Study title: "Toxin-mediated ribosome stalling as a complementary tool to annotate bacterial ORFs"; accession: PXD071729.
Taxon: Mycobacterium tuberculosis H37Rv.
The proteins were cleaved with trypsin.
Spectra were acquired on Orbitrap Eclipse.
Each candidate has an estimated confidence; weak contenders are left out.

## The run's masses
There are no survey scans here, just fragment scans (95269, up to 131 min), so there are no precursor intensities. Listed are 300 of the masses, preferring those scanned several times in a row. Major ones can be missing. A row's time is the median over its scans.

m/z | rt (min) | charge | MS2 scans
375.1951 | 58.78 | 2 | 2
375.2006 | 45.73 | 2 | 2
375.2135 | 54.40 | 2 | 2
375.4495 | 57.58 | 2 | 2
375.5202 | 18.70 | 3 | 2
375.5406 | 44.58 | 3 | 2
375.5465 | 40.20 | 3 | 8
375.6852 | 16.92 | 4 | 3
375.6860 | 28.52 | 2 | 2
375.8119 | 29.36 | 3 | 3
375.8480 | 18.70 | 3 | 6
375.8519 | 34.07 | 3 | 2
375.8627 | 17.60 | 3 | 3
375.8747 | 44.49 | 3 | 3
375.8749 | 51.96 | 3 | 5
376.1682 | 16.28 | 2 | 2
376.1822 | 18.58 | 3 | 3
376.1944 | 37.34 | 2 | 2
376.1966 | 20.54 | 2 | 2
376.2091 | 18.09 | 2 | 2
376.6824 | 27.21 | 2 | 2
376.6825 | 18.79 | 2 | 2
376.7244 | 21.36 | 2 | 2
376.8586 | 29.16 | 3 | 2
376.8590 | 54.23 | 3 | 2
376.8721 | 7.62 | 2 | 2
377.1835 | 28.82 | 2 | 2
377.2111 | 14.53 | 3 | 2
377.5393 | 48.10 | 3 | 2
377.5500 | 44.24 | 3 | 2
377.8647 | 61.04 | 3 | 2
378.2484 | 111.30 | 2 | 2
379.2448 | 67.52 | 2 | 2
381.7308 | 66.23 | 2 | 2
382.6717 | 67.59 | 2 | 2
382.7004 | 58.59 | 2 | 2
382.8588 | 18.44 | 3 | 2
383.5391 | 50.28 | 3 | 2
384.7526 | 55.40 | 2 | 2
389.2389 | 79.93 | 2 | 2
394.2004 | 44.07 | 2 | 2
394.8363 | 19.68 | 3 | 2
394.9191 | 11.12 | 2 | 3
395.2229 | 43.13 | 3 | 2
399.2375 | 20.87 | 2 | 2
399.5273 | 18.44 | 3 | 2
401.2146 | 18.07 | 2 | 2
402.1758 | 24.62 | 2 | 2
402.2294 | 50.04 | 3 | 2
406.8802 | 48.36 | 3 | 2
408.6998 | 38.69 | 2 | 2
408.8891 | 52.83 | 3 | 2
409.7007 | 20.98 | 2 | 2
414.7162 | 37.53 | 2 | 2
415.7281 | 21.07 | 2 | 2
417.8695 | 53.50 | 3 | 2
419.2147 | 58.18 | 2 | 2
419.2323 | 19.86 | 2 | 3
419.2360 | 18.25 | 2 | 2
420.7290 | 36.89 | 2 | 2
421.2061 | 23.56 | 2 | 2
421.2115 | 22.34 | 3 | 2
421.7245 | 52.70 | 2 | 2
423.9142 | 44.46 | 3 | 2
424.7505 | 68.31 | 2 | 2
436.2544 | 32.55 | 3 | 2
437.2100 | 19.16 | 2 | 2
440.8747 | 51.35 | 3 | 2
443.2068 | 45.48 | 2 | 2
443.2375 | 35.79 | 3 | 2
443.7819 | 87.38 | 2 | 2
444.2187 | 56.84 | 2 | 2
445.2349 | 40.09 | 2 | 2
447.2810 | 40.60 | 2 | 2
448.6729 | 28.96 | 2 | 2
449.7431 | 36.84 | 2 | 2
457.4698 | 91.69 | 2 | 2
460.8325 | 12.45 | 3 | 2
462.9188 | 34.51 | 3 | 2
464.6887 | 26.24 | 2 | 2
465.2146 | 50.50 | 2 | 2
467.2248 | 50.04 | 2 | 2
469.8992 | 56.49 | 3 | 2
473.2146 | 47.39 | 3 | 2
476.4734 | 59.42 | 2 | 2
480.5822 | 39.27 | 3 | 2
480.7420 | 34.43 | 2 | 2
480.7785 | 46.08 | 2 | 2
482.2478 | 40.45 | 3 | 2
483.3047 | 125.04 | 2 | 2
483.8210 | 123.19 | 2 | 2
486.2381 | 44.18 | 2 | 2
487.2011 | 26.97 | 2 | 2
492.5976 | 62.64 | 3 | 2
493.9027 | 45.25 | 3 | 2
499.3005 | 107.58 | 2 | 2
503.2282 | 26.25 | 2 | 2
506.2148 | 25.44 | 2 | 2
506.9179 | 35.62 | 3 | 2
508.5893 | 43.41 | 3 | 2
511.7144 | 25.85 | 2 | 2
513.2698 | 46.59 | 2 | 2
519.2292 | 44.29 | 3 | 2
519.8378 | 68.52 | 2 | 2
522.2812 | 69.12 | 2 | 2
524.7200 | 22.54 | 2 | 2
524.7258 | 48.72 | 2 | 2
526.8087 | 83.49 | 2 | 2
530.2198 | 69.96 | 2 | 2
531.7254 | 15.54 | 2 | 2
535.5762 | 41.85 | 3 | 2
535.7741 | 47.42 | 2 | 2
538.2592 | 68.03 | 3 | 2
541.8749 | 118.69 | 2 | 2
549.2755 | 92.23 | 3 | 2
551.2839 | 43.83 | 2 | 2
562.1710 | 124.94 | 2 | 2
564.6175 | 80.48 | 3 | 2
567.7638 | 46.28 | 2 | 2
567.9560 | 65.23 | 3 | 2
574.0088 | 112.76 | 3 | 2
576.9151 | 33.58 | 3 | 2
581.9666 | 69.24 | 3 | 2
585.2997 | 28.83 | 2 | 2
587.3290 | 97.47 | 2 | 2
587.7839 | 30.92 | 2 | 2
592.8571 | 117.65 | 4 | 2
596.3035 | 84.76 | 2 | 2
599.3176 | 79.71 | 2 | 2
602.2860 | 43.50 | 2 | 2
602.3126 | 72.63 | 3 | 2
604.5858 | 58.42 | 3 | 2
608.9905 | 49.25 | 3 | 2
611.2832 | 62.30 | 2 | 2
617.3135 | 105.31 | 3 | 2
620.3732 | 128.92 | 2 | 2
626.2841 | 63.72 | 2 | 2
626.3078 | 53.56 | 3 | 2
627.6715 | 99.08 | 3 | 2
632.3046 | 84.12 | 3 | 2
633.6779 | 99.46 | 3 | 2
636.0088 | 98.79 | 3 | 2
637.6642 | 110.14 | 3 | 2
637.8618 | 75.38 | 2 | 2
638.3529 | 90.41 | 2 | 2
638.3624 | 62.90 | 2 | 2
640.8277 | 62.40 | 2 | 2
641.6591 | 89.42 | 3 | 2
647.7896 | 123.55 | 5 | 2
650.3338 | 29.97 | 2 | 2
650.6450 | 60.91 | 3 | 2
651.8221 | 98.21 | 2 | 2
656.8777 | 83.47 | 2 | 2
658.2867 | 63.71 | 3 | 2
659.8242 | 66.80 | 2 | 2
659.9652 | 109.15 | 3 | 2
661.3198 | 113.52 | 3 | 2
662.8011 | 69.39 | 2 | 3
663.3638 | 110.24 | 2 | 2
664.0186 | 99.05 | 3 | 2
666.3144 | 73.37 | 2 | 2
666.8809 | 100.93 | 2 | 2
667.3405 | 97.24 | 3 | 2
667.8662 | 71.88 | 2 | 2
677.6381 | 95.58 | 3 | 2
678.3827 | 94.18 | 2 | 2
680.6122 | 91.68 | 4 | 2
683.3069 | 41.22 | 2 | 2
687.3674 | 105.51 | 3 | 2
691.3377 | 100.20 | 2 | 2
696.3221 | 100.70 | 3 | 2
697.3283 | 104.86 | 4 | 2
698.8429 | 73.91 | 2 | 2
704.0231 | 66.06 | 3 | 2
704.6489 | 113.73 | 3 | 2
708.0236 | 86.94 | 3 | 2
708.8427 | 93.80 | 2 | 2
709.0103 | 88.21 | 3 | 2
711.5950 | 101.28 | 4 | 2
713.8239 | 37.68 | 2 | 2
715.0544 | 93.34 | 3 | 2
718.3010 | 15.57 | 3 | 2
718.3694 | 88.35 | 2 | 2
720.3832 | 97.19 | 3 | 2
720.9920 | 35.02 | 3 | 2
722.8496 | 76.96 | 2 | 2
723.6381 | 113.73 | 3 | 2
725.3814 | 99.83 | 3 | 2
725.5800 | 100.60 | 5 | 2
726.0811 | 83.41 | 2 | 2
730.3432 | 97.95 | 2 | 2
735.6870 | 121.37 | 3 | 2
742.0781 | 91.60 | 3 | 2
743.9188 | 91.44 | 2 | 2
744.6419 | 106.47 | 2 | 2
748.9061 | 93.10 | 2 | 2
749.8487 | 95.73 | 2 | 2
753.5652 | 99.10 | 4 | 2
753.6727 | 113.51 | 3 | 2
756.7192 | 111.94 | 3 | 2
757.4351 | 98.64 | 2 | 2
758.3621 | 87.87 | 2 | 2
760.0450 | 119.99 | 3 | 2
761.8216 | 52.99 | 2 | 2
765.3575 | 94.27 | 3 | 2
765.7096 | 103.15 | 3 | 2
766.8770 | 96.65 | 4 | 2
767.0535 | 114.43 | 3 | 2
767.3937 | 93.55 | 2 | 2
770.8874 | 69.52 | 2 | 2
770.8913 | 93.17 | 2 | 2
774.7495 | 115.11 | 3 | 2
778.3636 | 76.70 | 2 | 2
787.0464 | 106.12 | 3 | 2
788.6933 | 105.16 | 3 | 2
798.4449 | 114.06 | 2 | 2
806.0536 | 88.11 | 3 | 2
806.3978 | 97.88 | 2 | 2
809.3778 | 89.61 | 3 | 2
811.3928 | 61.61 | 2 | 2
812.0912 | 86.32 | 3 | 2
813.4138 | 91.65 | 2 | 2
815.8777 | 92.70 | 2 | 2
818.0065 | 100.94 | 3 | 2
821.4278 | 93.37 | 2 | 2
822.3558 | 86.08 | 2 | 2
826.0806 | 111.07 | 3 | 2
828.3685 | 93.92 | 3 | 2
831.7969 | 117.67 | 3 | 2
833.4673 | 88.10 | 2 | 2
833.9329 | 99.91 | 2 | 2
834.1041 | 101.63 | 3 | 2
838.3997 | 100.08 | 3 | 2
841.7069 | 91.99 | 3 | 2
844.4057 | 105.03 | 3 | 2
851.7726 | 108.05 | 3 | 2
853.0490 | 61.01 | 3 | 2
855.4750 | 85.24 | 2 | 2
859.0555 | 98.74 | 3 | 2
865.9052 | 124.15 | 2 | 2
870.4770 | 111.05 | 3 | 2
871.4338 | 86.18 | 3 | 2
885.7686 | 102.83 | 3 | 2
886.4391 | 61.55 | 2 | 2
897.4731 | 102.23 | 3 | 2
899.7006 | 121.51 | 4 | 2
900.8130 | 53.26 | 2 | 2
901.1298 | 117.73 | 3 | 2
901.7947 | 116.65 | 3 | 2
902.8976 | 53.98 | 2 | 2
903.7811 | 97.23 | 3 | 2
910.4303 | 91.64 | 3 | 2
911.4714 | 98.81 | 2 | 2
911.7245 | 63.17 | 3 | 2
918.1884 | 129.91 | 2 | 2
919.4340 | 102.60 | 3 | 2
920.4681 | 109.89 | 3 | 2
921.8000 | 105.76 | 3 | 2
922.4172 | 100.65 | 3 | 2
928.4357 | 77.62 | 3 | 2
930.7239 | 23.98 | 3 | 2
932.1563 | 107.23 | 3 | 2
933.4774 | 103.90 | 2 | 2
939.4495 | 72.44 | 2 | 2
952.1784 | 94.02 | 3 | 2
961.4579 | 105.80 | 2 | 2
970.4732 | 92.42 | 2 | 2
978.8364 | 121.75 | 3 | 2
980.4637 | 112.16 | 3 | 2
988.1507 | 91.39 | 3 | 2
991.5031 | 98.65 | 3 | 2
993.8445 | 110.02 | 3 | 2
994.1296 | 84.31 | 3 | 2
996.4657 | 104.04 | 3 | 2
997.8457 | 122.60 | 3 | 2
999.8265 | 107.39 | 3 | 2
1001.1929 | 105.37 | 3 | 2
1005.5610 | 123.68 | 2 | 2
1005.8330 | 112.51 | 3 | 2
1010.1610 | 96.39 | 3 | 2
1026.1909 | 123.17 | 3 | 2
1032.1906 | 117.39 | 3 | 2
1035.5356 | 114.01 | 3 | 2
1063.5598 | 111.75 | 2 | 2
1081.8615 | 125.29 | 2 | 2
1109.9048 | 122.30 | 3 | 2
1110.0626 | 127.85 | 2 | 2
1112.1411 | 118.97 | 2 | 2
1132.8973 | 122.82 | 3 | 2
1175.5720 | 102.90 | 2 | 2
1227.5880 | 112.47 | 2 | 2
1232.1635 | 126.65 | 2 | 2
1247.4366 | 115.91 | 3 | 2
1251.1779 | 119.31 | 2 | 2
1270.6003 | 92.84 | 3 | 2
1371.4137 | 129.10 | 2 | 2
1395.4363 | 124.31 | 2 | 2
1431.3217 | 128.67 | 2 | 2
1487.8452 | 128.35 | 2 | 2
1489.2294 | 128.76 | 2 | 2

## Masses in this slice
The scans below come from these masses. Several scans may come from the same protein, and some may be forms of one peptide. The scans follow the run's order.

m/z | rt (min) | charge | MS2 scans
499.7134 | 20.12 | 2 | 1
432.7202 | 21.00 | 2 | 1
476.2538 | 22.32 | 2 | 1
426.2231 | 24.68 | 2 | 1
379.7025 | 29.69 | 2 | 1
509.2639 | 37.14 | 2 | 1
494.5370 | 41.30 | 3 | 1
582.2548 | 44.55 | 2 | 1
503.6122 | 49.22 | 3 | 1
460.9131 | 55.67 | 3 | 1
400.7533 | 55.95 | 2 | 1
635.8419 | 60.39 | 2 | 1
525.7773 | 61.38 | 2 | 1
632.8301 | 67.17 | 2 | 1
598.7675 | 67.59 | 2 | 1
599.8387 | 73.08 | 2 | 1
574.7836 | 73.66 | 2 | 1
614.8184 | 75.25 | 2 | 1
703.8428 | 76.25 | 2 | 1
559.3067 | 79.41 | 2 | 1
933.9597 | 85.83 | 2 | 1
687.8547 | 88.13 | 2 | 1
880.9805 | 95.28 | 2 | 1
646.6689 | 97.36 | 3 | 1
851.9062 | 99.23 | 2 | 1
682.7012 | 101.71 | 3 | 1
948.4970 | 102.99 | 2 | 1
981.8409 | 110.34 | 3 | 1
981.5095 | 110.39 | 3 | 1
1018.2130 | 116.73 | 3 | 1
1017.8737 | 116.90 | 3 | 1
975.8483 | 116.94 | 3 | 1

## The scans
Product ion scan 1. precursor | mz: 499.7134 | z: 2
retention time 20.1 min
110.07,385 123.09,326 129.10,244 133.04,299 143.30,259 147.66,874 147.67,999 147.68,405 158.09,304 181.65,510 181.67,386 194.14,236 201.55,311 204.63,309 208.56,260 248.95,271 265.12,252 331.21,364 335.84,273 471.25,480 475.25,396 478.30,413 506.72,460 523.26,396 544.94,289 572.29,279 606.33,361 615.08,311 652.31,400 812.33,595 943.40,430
Proposed peptide: NAC(cam)EQGYR via the M+1 peak
P(correct): 85%
From: Mycoketide-CoA synthase (pks12, I6XD69)
Fragment annotation: 133.04 is immonium C(cam) | 158.09 is a2 | 523.26 is y4 | 652.31 is y5 | 812.33 is y6

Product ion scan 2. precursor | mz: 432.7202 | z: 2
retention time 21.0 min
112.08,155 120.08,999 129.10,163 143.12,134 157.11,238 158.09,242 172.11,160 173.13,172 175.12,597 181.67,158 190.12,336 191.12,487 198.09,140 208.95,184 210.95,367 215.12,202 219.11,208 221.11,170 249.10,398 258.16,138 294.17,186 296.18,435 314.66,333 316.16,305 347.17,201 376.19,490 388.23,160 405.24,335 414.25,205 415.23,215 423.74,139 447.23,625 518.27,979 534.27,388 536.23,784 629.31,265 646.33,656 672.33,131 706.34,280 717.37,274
Proposed peptide: FAQAAGGSR
P(correct): 99%
From: Mycoketide-CoA synthase (pks12, I6XD69)
Fragment annotation: 120.08 is immonium F | 157.11 is y1-H2O | 158.09 is y1-NH3 | 175.12 is y1 | 191.12 is a2 | 215.12 is y5-H2O^2 | 219.11 is b2 | 314.66 is y7-H2O^2 | 347.17 is b3 | 376.19 is y4 | 447.23 is y5 | 518.27 is y6 | 629.31 is y7-NH3 | 646.33 is y7 | 717.37 is y8

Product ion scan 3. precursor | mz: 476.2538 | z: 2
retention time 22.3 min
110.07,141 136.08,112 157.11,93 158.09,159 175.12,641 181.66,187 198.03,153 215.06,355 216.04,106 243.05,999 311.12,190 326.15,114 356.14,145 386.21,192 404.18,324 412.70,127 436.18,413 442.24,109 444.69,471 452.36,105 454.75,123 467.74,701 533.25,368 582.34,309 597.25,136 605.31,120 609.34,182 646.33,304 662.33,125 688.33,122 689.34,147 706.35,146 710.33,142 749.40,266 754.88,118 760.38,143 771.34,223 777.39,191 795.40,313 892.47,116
Proposed peptide: RGEVYTAR
P(correct): 99%
From: Mycoketide-CoA synthase (pks12, I6XD69)
Fragment annotation: 136.08 is immonium Y | 157.11 is y1-H2O | 158.09 is y1-NH3 | 175.12 is y1 | 326.15 is b3-NH3 | 442.24 is b4 | 467.74 is p-NH3^2 | 605.31 is b5 | 609.34 is y5 | 706.35 is b6 | 749.40 is a7 | 777.39 is b7 | 795.40 is y7

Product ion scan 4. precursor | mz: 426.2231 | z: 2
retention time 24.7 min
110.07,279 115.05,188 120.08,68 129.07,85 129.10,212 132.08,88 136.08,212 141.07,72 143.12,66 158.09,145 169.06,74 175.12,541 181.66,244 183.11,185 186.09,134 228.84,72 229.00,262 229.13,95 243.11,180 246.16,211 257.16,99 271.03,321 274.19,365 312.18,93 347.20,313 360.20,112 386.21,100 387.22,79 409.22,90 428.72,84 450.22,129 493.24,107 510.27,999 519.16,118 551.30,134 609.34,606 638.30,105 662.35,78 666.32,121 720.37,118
Proposed peptide: GGQVYTAR
P(correct): 99%
From: Mycoketide-CoA synthase (pks12, I6XD69)
Fragment annotation: 115.05 is b2 | 136.08 is immonium Y | 158.09 is y1-NH3 | 175.12 is y1 | 186.09 is int. GQ | 229.13 is y2-NH3 | 243.11 is b3 | 246.16 is y2 | 347.20 is y3 | 360.20 is y6-H2O^2 | 493.24 is y4-NH3 | 510.27 is y4 | 609.34 is y5 | 720.37 is y6-NH3

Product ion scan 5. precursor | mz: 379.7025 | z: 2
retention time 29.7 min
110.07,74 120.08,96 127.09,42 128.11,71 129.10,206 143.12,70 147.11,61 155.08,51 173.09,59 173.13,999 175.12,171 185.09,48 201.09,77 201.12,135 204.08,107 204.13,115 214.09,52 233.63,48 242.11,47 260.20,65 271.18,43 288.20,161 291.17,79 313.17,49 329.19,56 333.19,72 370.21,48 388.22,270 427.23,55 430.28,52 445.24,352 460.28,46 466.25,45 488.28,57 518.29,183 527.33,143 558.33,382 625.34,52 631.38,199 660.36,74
Proposed peptide: C(cam)APAALR
P(correct): 90%
From: Mycoketide-CoA synthase (pks12, I6XD69)
Fragment annotation: 175.12 is y1 | 204.08 is a2 | 271.18 is y2-NH3 | 288.20 is y2 | 430.28 is y4 | 527.33 is y5
Probably co-isolated: TVLGPSGK (2+, m/z 379.72): 147.11 is y1 | 201.12 is b2 | 204.13 is y2 | 291.17 is y3 | 388.22 is y4 | 445.24 is y5 | 558.33 is y6

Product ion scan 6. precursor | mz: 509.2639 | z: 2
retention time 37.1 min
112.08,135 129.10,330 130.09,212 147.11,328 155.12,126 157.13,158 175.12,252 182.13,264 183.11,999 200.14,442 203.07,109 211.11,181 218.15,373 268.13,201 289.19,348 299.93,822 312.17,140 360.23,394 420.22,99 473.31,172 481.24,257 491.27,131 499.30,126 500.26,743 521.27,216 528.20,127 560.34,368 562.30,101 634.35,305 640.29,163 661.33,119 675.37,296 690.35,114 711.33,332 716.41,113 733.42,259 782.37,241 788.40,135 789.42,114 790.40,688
Proposed peptide: QVDDSLAAAK
P(correct): 99%
From: Mycoketide-CoA synthase (pks12, I6XD69)
Fragment annotation: 129.10 is y1-H2O | 130.09 is y1-NH3 | 147.11 is y1 | 200.14 is a2 | 203.07 is int. DS | 211.11 is b2-NH3 | 218.15 is y2 | 289.19 is y3 | 360.23 is y4 | 473.31 is y5 | 500.26 is p-H2O^2 | 528.20 is b5-NH3 | 560.34 is y6 | 640.29 is b6-H2O | 675.37 is y7 | 711.33 is b7-H2O | 782.37 is b8-H2O | 790.40 is y8

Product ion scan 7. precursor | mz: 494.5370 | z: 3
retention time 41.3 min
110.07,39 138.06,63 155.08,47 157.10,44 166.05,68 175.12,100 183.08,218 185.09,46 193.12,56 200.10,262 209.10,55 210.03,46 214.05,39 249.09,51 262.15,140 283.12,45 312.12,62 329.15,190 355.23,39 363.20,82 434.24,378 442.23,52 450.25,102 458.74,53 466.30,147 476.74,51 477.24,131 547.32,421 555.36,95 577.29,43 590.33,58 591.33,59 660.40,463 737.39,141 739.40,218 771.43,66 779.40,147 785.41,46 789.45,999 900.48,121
Proposed peptide: AM(ox)GFDDDHISDSR
P(correct): 90%
From: Mycoketide-CoA synthase (pks12, I6XD69)
Fragment annotation: 110.07 is immonium H | 155.08 is b2-CH4SO | 175.12 is y1 | 262.15 is y2 | 577.29 is y5
Probably co-isolated: AQELIATSR (2+, m/z 494.77): 200.10 is b2 | 329.15 is b3 | 363.20 is y3 | 434.24 is y4 | 442.23 is b4 | 547.32 is y5 | 660.40 is y6 | 789.45 is y7

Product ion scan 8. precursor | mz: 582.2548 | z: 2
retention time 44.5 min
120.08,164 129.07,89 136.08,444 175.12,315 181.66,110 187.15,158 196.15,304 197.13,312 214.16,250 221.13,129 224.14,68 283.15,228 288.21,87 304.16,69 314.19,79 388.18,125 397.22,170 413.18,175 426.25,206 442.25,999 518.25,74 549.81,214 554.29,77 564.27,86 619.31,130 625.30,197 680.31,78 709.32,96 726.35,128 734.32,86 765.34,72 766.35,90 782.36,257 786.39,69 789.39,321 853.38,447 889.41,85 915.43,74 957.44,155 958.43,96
Proposed peptide: not identified

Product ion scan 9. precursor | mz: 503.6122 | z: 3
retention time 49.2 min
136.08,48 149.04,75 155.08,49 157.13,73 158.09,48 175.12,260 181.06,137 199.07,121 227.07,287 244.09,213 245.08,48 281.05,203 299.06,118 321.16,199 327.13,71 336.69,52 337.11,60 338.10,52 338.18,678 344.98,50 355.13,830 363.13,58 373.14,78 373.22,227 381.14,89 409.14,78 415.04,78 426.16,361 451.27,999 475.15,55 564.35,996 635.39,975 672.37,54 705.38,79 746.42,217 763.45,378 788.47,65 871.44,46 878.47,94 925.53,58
Proposed peptide: VDQLQHATEALRK
P(correct): 70%
From: Mycoketide-CoA synthase (pks12, I6XD69), if the peptide is right
Fragment annotation: 705.38 is y12^2 | 788.47 is y7 | 925.53 is y8

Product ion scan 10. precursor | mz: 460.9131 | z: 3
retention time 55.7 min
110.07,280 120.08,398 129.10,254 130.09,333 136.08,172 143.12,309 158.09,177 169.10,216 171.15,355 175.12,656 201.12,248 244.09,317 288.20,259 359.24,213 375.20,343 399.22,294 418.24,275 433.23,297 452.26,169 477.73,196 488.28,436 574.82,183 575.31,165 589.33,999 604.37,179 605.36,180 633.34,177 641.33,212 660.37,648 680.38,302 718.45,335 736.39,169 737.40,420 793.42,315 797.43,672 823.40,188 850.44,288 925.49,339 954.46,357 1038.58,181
Proposed peptide: VDQLQHATEALR
P(correct): 99%
From: Mycoketide-CoA synthase (pks12, I6XD69)
Fragment annotation: 110.07 is immonium H | 158.09 is y1-NH3 | 175.12 is y1 | 244.09 is int. DQ | 288.20 is y2 | 359.24 is y3 | 399.22 is y7^2 | 488.28 is y4 | 574.82 is y10-H2O^2 | 575.31 is y10-NH3^2 | 589.33 is y5 | 641.33 is y11^2 | 660.37 is y6 | 797.43 is y7 | 925.49 is y8 | 1038.58 is y9

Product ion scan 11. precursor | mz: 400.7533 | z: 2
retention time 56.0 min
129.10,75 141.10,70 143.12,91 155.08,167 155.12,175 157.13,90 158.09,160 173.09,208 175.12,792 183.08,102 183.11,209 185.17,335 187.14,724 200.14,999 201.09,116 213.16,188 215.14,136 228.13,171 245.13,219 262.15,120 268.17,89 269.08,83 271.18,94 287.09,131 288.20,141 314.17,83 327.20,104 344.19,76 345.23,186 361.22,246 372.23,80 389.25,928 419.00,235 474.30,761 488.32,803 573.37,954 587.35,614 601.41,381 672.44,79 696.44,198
Proposed peptide: NLVLVSR
P(correct): 99%
From: Mycoketide-CoA synthase (pks12, I6XD69)
Fragment annotation: 158.09 is y1-NH3 | 175.12 is y1 | 185.17 is int. LV-CO | 200.14 is a2 | 213.16 is int. LV | 228.13 is b2 | 245.13 is y2-NH3 | 262.15 is y2 | 327.20 is b3 | 344.19 is y3-NH3 | 361.22 is y3 | 474.30 is y4 | 573.37 is y5
Probably co-isolated: EALVTIR (2+, m/z 401.25): 201.09 is b2 | 288.20 is y2 | 314.17 is b3 | 389.25 is y3 | 488.32 is y4 | 601.41 is y5 | 672.44 is y6

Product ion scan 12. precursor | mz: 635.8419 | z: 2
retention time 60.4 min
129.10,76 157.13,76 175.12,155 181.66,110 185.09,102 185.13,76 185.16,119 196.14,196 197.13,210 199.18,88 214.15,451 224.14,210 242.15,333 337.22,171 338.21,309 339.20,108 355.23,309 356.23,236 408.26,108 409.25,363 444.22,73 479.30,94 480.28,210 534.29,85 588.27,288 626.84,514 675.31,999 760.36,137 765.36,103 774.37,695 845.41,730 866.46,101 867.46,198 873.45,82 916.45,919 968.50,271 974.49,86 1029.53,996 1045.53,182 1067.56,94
Proposed peptide: QLLAAVSGSGPDR
P(correct): 99%
From: Mycoketide-CoA synthase (pks12, I6XD69)
Fragment annotation: 157.13 is int. LA-CO | 175.12 is y1 | 185.13 is int. LA | 214.15 is a2 | 224.14 is b2-H2O | 242.15 is b2 | 337.22 is b3-H2O | 338.21 is b3-NH3 | 355.23 is b3 | 408.26 is b4-H2O | 409.25 is b4-NH3 | 444.22 is y4 | 479.30 is b5-H2O | 480.28 is b5-NH3 | 588.27 is y6 | 626.84 is p-H2O^2 | 675.31 is y7 | 774.37 is y8 | 845.41 is y9 | 867.46 is b10-NH3 | 916.45 is y10 | 1029.53 is y11

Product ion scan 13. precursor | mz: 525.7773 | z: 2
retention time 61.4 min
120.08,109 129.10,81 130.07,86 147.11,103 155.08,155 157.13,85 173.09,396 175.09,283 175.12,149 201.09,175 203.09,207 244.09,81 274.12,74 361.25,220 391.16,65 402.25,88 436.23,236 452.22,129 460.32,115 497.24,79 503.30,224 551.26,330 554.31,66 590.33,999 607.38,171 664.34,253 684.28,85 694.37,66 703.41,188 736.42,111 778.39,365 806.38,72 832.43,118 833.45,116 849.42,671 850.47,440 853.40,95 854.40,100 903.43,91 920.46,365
Proposed peptide: none found

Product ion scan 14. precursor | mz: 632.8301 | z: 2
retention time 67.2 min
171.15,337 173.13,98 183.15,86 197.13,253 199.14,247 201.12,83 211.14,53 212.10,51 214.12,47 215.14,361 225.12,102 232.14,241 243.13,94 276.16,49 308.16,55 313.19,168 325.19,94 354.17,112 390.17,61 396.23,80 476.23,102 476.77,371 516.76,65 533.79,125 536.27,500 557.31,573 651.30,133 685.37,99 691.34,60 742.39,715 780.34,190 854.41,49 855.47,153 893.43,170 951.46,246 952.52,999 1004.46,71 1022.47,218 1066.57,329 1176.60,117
Proposed peptide: TVLPYSNDLSR
P(correct): 90%
From: Glucose-6-phosphate isomerase (pgi, P9WN69)
Fragment annotation: 173.13 is a2 | 201.12 is b2 | 476.23 is y8^2 | 691.34 is y6 | 854.41 is y7 | 951.46 is y8
Probably co-isolated: VVNPLGQPIDGR (2+, m/z 632.85): 199.14 is b2 | 232.14 is y2 | 313.19 is b3 | 557.31 is y5 | 685.37 is y6 | 742.39 is y7 | 855.47 is y8 | 952.52 is y9 | 1066.57 is y10

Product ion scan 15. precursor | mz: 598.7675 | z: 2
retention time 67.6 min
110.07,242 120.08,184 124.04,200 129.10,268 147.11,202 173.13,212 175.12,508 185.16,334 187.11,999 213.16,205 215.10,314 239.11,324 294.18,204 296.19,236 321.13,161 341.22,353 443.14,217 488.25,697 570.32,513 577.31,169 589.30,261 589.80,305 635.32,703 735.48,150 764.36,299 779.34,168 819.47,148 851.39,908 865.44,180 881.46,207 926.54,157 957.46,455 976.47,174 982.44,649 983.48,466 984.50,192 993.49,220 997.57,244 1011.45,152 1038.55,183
Proposed peptide: DVMSEFPTDR
P(correct): 99%
From: Mycoketide-CoA synthase (pks12, I6XD69)
Fragment annotation: 120.08 is immonium F | 175.12 is y1 | 187.11 is a2 | 215.10 is b2 | 488.25 is y4 | 635.32 is y5 | 764.36 is y6 | 851.39 is y7 | 982.44 is y8

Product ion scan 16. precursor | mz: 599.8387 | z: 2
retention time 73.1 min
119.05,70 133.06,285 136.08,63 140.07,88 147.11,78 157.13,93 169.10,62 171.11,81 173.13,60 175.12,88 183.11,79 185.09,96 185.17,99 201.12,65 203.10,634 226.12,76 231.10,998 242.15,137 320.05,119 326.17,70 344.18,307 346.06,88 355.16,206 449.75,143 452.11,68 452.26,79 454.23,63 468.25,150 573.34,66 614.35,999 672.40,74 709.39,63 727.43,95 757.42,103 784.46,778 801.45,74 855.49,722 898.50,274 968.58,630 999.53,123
Proposed peptide: TELAGLPQEIK
P(correct): 99%
From: Mycoketide-CoA synthase (pks12, I6XD69)
Fragment annotation: 147.11 is y1 | 171.11 is int. GL | 203.10 is a2 | 226.12 is int. PQ | 231.10 is b2 | 242.15 is int. LAG | 326.17 is b3-H2O | 344.18 is b3 | 355.16 is int. PQE | 454.23 is b5-H2O | 468.25 is int. LPQE | 614.35 is y5 | 727.43 is y6 | 784.46 is y7 | 855.49 is y8 | 968.58 is y9
Probably co-isolated: VTTPEVLDVAR (2+, m/z 600.34): 175.12 is y1 | 201.12 is b2 | 573.34 is y5 | 672.40 is y6 | 801.45 is y7 | 898.50 is y8

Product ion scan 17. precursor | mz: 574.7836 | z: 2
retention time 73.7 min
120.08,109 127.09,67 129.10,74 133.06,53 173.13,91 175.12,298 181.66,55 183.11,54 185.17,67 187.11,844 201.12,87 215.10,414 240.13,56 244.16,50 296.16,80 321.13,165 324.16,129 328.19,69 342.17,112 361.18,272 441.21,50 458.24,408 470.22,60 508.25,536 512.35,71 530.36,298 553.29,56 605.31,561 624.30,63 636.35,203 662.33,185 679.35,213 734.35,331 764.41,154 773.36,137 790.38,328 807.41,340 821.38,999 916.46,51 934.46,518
Proposed peptide: DVLSEFPADR
P(correct): 99%
From: Mycoketide-CoA synthase (pks12, I6XD69)
Fragment annotation: 120.08 is immonium F | 173.13 is int. LS-CO | 175.12 is y1 | 183.11 is int. LS-H2O | 187.11 is a2 | 201.12 is int. LS | 215.10 is b2 | 328.19 is b3 | 361.18 is y3 | 441.21 is y4-NH3 | 458.24 is y4 | 605.31 is y5 | 734.35 is y6 | 821.38 is y7 | 916.46 is y8-H2O | 934.46 is y8

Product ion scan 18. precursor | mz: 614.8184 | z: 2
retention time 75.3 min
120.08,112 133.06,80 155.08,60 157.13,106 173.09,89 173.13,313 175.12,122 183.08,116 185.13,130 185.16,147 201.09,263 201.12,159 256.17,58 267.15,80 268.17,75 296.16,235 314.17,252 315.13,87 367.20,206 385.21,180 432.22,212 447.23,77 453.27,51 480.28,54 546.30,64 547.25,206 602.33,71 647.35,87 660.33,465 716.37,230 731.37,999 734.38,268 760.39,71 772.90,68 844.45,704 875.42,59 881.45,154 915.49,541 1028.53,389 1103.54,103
Proposed peptide: TVFFSTVTGNR
P(correct): 99%
From: Mycoketide-CoA synthase (pks12, I6XD69)
Fragment annotation: 120.08 is immonium F | 173.13 is a2 | 175.12 is y1 | 201.12 is b2 | 432.22 is y8-H2O^2 | 447.23 is y4 | 546.30 is y5 | 647.35 is y6 | 716.37 is y7-H2O | 734.38 is y7 | 881.45 is y8 | 1028.53 is y9
Probably co-isolated: EALALALDQER (2+, m/z 614.83): 201.09 is b2 | 314.17 is b3 | 385.21 is b4 | 547.25 is y4 | 660.33 is y5 | 731.37 is y6 | 844.45 is y7 | 915.49 is y8

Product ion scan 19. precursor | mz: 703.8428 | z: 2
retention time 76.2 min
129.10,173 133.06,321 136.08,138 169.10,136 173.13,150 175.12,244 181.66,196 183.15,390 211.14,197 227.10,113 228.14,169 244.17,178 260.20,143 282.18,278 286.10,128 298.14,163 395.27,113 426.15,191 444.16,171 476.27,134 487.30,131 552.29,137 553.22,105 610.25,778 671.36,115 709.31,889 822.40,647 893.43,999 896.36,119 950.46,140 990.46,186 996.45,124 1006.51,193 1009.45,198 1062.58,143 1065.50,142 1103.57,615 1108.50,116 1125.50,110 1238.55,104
Proposed peptide: SSEPIAIVGMSC(cam)R
P(correct): 99%
From: Mycoketide-CoA synthase (pks12, I6XD69)
Fragment annotation: 175.12 is y1 | 183.15 is int. PI-CO | 211.14 is int. PI | 227.10 is int. EP | 282.18 is int. PIA | 286.10 is b3-H2O | 395.27 is int. PIAI | 552.29 is y10^2 | 553.22 is y4 | 610.25 is y5 | 709.31 is y6 | 822.40 is y7 | 893.43 is y8 | 1006.51 is y9 | 1103.57 is y10

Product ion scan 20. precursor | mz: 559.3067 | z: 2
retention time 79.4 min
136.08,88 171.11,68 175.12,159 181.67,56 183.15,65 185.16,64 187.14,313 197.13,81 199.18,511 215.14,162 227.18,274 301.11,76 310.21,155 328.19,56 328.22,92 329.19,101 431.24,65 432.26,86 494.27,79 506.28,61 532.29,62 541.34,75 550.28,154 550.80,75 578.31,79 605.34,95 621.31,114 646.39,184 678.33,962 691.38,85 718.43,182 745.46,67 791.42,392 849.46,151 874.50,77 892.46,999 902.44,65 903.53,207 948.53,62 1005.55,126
Proposed peptide: DGAGVLVVMTR
P(correct): 90%
From: Mycoketide-CoA synthase (pks12, I6XD69)
Fragment annotation: 175.12 is y1 | 301.11 is b4 | 506.28 is y4 | 550.80 is p-NH3^2 | 605.34 is y5 | 718.43 is y6
Probably co-isolated: LTSAVTLLSGR (2+, m/z 559.33): 215.14 is b2 | 432.26 is y4 | 646.39 is y6 | 745.46 is y7 | 903.53 is y9

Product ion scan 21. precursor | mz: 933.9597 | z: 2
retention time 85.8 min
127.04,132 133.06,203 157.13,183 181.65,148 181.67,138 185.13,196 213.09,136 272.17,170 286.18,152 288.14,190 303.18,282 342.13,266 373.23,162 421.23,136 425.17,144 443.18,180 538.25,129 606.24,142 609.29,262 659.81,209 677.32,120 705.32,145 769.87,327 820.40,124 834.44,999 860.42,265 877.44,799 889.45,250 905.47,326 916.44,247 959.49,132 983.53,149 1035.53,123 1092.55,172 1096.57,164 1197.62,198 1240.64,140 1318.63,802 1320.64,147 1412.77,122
Proposed peptide: VMGLFPEGTGTVASTDQR via the M+1 peak
P(correct): 85%
From: Mycoketide-CoA synthase (pks12, I6XD69)
Fragment annotation: 288.14 is b3 | 303.18 is y2 | 538.25 is y11-NH3^2 | 659.81 is y13^2 | 677.32 is y6 | 860.42 is y8-NH3 | 877.44 is y8 | 916.44 is y9-H2O | 1035.53 is y10 | 1092.55 is y11 | 1318.63 is y13

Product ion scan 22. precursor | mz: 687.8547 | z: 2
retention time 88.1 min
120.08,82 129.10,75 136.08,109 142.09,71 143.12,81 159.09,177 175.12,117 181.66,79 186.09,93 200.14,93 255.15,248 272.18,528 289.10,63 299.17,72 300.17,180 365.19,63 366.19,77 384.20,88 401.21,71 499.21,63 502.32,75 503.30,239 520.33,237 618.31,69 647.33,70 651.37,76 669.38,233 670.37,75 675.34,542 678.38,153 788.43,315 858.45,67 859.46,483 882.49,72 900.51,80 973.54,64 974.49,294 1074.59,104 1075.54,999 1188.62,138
Proposed peptide: WLTDALGDAAVSR
P(correct): 99%
From: Glucose-6-phosphate isomerase (pgi, P9WN69)
Fragment annotation: 159.09 is immonium W | 175.12 is y1 | 272.18 is a2 | 300.17 is b2 | 401.21 is b3 | 503.30 is y5 | 618.31 is y6 | 675.34 is y7 | 788.43 is y8 | 859.46 is y9 | 974.49 is y10 | 1075.54 is y11 | 1188.62 is y12

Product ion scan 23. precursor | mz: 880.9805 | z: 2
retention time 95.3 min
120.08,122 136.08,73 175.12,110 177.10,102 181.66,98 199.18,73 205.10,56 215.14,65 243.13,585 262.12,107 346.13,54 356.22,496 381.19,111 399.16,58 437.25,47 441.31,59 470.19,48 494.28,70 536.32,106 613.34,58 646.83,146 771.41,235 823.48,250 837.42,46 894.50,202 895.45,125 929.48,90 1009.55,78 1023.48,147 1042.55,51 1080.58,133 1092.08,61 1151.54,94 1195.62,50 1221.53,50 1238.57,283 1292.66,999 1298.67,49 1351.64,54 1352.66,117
Proposed peptide: LELIPDADAPLGPGQVR
P(correct): 99%
From: Mycoketide-CoA synthase (pks12, I6XD69)
Fragment annotation: 175.12 is y1 | 215.14 is a2 | 243.13 is b2 | 356.22 is b3 | 470.19 is int. PDADA | 613.34 is y6 | 646.83 is y13^2 | 823.48 is y8 | 1009.55 is y10 | 1080.58 is y11 | 1195.62 is y12 | 1292.66 is y13
Probably co-isolated: GFGFLSQEGGEDVYVR (2+, m/z 880.42): 205.10 is b2 | 262.12 is b3 | 437.25 is y3 | 536.32 is y4 | 1023.48 is y9 | 1151.54 is y10 | 1238.57 is y11 | 1351.64 is y12

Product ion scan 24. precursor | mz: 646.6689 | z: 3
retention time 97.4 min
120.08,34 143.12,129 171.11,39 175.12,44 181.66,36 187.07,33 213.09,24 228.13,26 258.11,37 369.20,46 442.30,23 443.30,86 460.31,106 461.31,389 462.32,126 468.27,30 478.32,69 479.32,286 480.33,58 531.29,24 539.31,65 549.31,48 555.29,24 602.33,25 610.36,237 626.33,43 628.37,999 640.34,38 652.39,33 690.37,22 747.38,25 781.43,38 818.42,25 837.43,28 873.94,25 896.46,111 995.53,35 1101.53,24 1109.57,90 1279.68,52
Proposed peptide: AHAVAVPPMFSDLASAPTR
P(correct): 60%
From: Mycoketide-CoA synthase (pks12, I6XD69), if the peptide is right
Fragment annotation: 120.08 is immonium F | 175.12 is y1 | 531.29 is y5 | 549.31 is b6 | 602.33 is y6

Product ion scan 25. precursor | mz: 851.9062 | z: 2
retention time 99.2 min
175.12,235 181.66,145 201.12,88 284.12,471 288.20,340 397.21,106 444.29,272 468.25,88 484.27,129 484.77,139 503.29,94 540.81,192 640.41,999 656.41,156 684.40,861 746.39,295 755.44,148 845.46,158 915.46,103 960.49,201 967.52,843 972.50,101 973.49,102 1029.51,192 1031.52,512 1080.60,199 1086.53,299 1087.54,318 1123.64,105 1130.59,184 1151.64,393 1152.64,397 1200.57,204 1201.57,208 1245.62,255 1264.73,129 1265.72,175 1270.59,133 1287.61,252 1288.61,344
Proposed peptide: GDDGLDVADVGWSLAGR
P(correct): 99%
From: Mycoketide-CoA synthase (pks12, I6XD69)
Fragment annotation: 175.12 is y1 | 503.29 is y5 | 746.39 is y7 | 845.46 is y8 | 960.49 is y9 | 1031.52 is y10 | 1130.59 is y11 | 1245.62 is y12
Probably co-isolated: RVEVSLPADLALSNGGGC(cam)DPVGVIR (3+, m/z 851.11): 288.20 is y2 | 444.29 is y4 | 640.41 is y6 | 684.40 is b6 | 755.44 is y7 | 915.46 is y8 | 967.52 is b9 | 972.50 is y9 | 1029.51 is y10 | 1080.60 is b10 | 1086.53 is y11 | 1151.64 is b11 | 1200.57 is y12 | 1264.73 is b12 | 1287.61 is y13

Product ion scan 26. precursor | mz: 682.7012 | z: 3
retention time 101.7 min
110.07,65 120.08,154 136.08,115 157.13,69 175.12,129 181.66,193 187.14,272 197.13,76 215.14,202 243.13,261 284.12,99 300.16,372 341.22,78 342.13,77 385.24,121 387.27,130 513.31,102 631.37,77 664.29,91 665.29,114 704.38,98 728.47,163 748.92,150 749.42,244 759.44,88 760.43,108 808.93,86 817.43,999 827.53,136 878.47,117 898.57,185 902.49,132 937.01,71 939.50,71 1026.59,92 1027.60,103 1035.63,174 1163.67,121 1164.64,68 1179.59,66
Proposed peptide: LEGLPEDEQHAVLLDLVR
P(correct): 99%
From: Mycoketide-CoA synthase (pks12, I6XD69)
Fragment annotation: 110.07 is immonium H | 175.12 is y1 | 215.14 is a2 | 243.13 is b2 | 300.16 is b3 | 342.13 is int. PED | 387.27 is y3 | 704.38 is y12^2 | 728.47 is y6 | 808.93 is y14-NH3^2 | 817.43 is y14^2 | 827.53 is y7 | 898.57 is y8 | 902.49 is y16^2 | 1035.63 is y9

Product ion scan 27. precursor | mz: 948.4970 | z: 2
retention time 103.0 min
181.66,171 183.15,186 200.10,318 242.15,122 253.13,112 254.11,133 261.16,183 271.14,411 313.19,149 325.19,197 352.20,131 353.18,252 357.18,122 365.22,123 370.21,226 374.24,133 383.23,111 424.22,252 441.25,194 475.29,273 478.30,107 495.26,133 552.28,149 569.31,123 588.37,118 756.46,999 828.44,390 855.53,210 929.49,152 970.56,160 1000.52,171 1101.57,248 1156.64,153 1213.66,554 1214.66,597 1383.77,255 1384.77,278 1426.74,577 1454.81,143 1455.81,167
Proposed peptide: TSAPIPDITATPAWDALR
P(correct): 90%
From: Glucose-6-phosphate isomerase (pgi, P9WN69)
Fragment annotation: 357.18 is b4 | 828.44 is y7 | 929.49 is y8 | 1000.52 is y9 | 1101.57 is y10 | 1214.66 is y11 | 1426.74 is y13
Probably co-isolated: QAAVAAGIGWDVPALTINK (2+, m/z 948.02): 200.10 is b2 | 261.16 is y2 | 271.14 is b3 | 370.21 is b4 | 374.24 is y3 | 441.25 is b5 | 475.29 is y4 | 569.31 is b7 | 588.37 is y5 | 756.46 is y7 | 855.53 is y8 | 970.56 is y9 | 1156.64 is y10 | 1213.66 is y11 | 1383.77 is y13 | 1454.81 is y14

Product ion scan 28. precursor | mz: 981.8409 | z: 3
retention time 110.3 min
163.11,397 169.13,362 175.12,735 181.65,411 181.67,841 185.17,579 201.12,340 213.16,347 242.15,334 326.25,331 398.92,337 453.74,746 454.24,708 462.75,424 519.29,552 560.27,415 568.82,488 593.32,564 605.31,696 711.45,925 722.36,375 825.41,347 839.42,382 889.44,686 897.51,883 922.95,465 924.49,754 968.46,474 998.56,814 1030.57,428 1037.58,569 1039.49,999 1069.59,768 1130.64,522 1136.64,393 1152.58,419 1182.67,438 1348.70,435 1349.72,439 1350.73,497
Proposed peptide: IVLVDSDAATDDAAIAM(ox)ALATGEPQVVLR via the M+2 peak
P(correct): 90%
From: Mycoketide-CoA synthase (pks12, I6XD69)
Fragment annotation: 175.12 is y1 | 185.17 is a2 | 213.16 is b2 | 326.25 is b3 | 711.45 is y6 | 897.51 is y8 | 998.56 is y9 | 1069.59 is y10 | 1182.67 is y11

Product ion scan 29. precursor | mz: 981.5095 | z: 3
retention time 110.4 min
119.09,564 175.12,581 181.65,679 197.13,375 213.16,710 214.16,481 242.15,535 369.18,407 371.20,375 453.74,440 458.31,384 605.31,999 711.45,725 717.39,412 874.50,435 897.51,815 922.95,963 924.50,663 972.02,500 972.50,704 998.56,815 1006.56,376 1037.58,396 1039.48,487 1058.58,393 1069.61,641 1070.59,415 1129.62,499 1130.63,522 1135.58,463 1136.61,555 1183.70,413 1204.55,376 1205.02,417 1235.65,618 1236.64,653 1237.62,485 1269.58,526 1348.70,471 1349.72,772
Proposed peptide: IVLVDSDAATDDAAIAM(ox)ALATGEPQVVLR via the M+1 peak
P(correct): 60%
From: Mycoketide-CoA synthase (pks12, I6XD69), if the peptide is right
Fragment annotation: 175.12 is y1 | 213.16 is b2 | 711.45 is y6 | 897.51 is y8 | 998.56 is y9 | 1069.61 is y10

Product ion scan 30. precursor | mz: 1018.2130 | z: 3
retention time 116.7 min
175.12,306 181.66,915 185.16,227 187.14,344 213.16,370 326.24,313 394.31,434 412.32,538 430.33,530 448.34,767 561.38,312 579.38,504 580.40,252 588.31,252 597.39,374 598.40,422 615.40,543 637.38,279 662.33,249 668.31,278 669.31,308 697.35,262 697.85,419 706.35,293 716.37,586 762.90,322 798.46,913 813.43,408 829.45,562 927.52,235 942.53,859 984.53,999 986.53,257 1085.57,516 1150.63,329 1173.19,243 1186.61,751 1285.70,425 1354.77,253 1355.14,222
Proposed peptide: IVLVDSDAPLDDSALAAVVTTGEPQVLWR via the M+2 peak
P(correct): 90%
From: Mycoketide-CoA synthase (pks12, I6XD69)
Fragment annotation: 175.12 is y1 | 185.16 is a2 | 213.16 is b2 | 326.24 is b3 | 798.46 is y6 | 813.43 is b8 | 927.52 is y7 | 984.53 is y8 | 1085.57 is y9 | 1186.61 is y10 | 1285.70 is y11

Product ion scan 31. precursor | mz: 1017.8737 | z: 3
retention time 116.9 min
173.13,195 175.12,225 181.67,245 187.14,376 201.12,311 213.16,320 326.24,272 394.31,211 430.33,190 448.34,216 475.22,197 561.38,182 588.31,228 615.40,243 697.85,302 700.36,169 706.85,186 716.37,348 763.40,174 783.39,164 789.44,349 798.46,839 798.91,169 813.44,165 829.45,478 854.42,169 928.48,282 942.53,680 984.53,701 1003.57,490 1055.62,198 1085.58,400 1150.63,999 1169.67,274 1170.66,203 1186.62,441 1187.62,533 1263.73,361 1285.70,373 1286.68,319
Proposed peptide: IVLVDSDAPLDDSALAAVVTTGEPQVLWR via the M+1 peak
P(correct): 90%
From: Mycoketide-CoA synthase (pks12, I6XD69)
Fragment annotation: 175.12 is y1 | 213.16 is b2 | 326.24 is b3 | 798.46 is y6 | 813.44 is b8 | 984.53 is y8 | 1085.58 is y9 | 1186.62 is y10 | 1187.62 is y10+i | 1285.70 is y11

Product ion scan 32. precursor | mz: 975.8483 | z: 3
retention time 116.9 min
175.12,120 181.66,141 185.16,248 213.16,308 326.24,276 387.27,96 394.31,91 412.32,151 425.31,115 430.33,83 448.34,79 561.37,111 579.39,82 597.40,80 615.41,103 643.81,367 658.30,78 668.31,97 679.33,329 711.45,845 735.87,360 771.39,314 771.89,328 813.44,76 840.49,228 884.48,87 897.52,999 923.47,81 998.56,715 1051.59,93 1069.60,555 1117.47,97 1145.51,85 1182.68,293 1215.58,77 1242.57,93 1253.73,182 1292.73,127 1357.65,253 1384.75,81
Proposed peptide: IVLVDSDAATDDAAIAMALATGEPQVVLR
P(correct): 99%
From: Mycoketide-CoA synthase (pks12, I6XD69)
Fragment annotation: 175.12 is y1 | 185.16 is a2 | 213.16 is b2 | 326.24 is b3 | 387.27 is y3 | 425.31 is b4 | 711.45 is y6 | 813.44 is b8 | 840.49 is y7 | 884.48 is b9 | 897.52 is y8 | 998.56 is y9 | 1051.59 is y10-H2O | 1069.60 is y10 | 1182.68 is y11 | 1215.58 is b12 | 1253.73 is y12 | 1357.65 is b14 | 1384.75 is y13

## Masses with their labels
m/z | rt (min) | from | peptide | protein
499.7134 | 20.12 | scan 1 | NAC(cam)EQGYR via the M+1 peak | pks12
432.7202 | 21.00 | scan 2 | FAQAAGGSR | pks12
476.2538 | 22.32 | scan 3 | RGEVYTAR | pks12
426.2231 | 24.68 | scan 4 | GGQVYTAR | pks12
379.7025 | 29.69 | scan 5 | C(cam)APAALR | pks12
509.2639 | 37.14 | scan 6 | QVDDSLAAAK | pks12
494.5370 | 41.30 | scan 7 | AM(ox)GFDDDHISDSR | pks12
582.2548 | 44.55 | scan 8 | not assigned | -
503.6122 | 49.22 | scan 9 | VDQLQHATEALRK (uncertain) | pks12, if the peptide is right
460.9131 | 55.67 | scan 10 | VDQLQHATEALR | pks12
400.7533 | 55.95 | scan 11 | NLVLVSR | pks12
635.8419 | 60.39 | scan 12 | QLLAAVSGSGPDR | pks12
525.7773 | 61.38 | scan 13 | not assigned | -
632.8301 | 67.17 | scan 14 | TVLPYSNDLSR | pgi
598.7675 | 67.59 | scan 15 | DVMSEFPTDR | pks12
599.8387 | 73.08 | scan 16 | TELAGLPQEIK | pks12
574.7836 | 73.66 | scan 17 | DVLSEFPADR | pks12
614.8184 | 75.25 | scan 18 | TVFFSTVTGNR | pks12
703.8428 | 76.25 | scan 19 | SSEPIAIVGMSC(cam)R | pks12
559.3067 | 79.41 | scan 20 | DGAGVLVVMTR | pks12
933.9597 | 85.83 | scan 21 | VMGLFPEGTGTVASTDQR via the M+1 peak | pks12
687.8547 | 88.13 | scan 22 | WLTDALGDAAVSR | pgi
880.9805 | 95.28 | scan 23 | LELIPDADAPLGPGQVR | pks12
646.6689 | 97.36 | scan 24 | AHAVAVPPMFSDLASAPTR (uncertain) | pks12, if the peptide is right
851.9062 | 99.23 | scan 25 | GDDGLDVADVGWSLAGR | pks12
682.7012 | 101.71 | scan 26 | LEGLPEDEQHAVLLDLVR | pks12
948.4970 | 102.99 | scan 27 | TSAPIPDITATPAWDALR | pgi
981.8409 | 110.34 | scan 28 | IVLVDSDAATDDAAIAM(ox)ALATGEPQVVLR via the M+2 peak | pks12
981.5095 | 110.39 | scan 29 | IVLVDSDAATDDAAIAM(ox)ALATGEPQVVLR via the M+1 peak (uncertain) | pks12, if the peptide is right
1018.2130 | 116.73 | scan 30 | IVLVDSDAPLDDSALAAVVTTGEPQVLWR via the M+2 peak | pks12
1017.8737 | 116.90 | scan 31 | IVLVDSDAPLDDSALAAVVTTGEPQVLWR via the M+1 peak | pks12
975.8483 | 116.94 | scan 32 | IVLVDSDAATDDAAIAMALATGEPQVVLR | pks12

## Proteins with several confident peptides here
- Scans 1, 2, 3, 4, 5, 6, 7, 10, 11, 12, 15, 16, 17, 18, 19, 20, 21, 23, 25, 26, 28, 30, 31 and 32: 22 peptides of Mycoketide-CoA synthase (pks12, I6XD69). These scans cover residues 2-13, 33-45, 65-74, 498-514, 778-788, 815-822, 1193-1205, 1303-1339, 1534-1546, 1707-1713, 2036-2046, 2087-2096, 2834-2842, 3289-3299, 3332-3368, 3402-3418, 3469-3486, 3682-3688, 3967-3976 and 3985-4002 of its 4151 residues. Scans 9, 24 and 29 may belong here too.
- Scans 14, 22 and 27: 3 peptides of Glucose-6-phosphate isomerase (pgi, P9WN69). These scans cover residues 2-19, 228-240 and 336-346 of its 553 residues.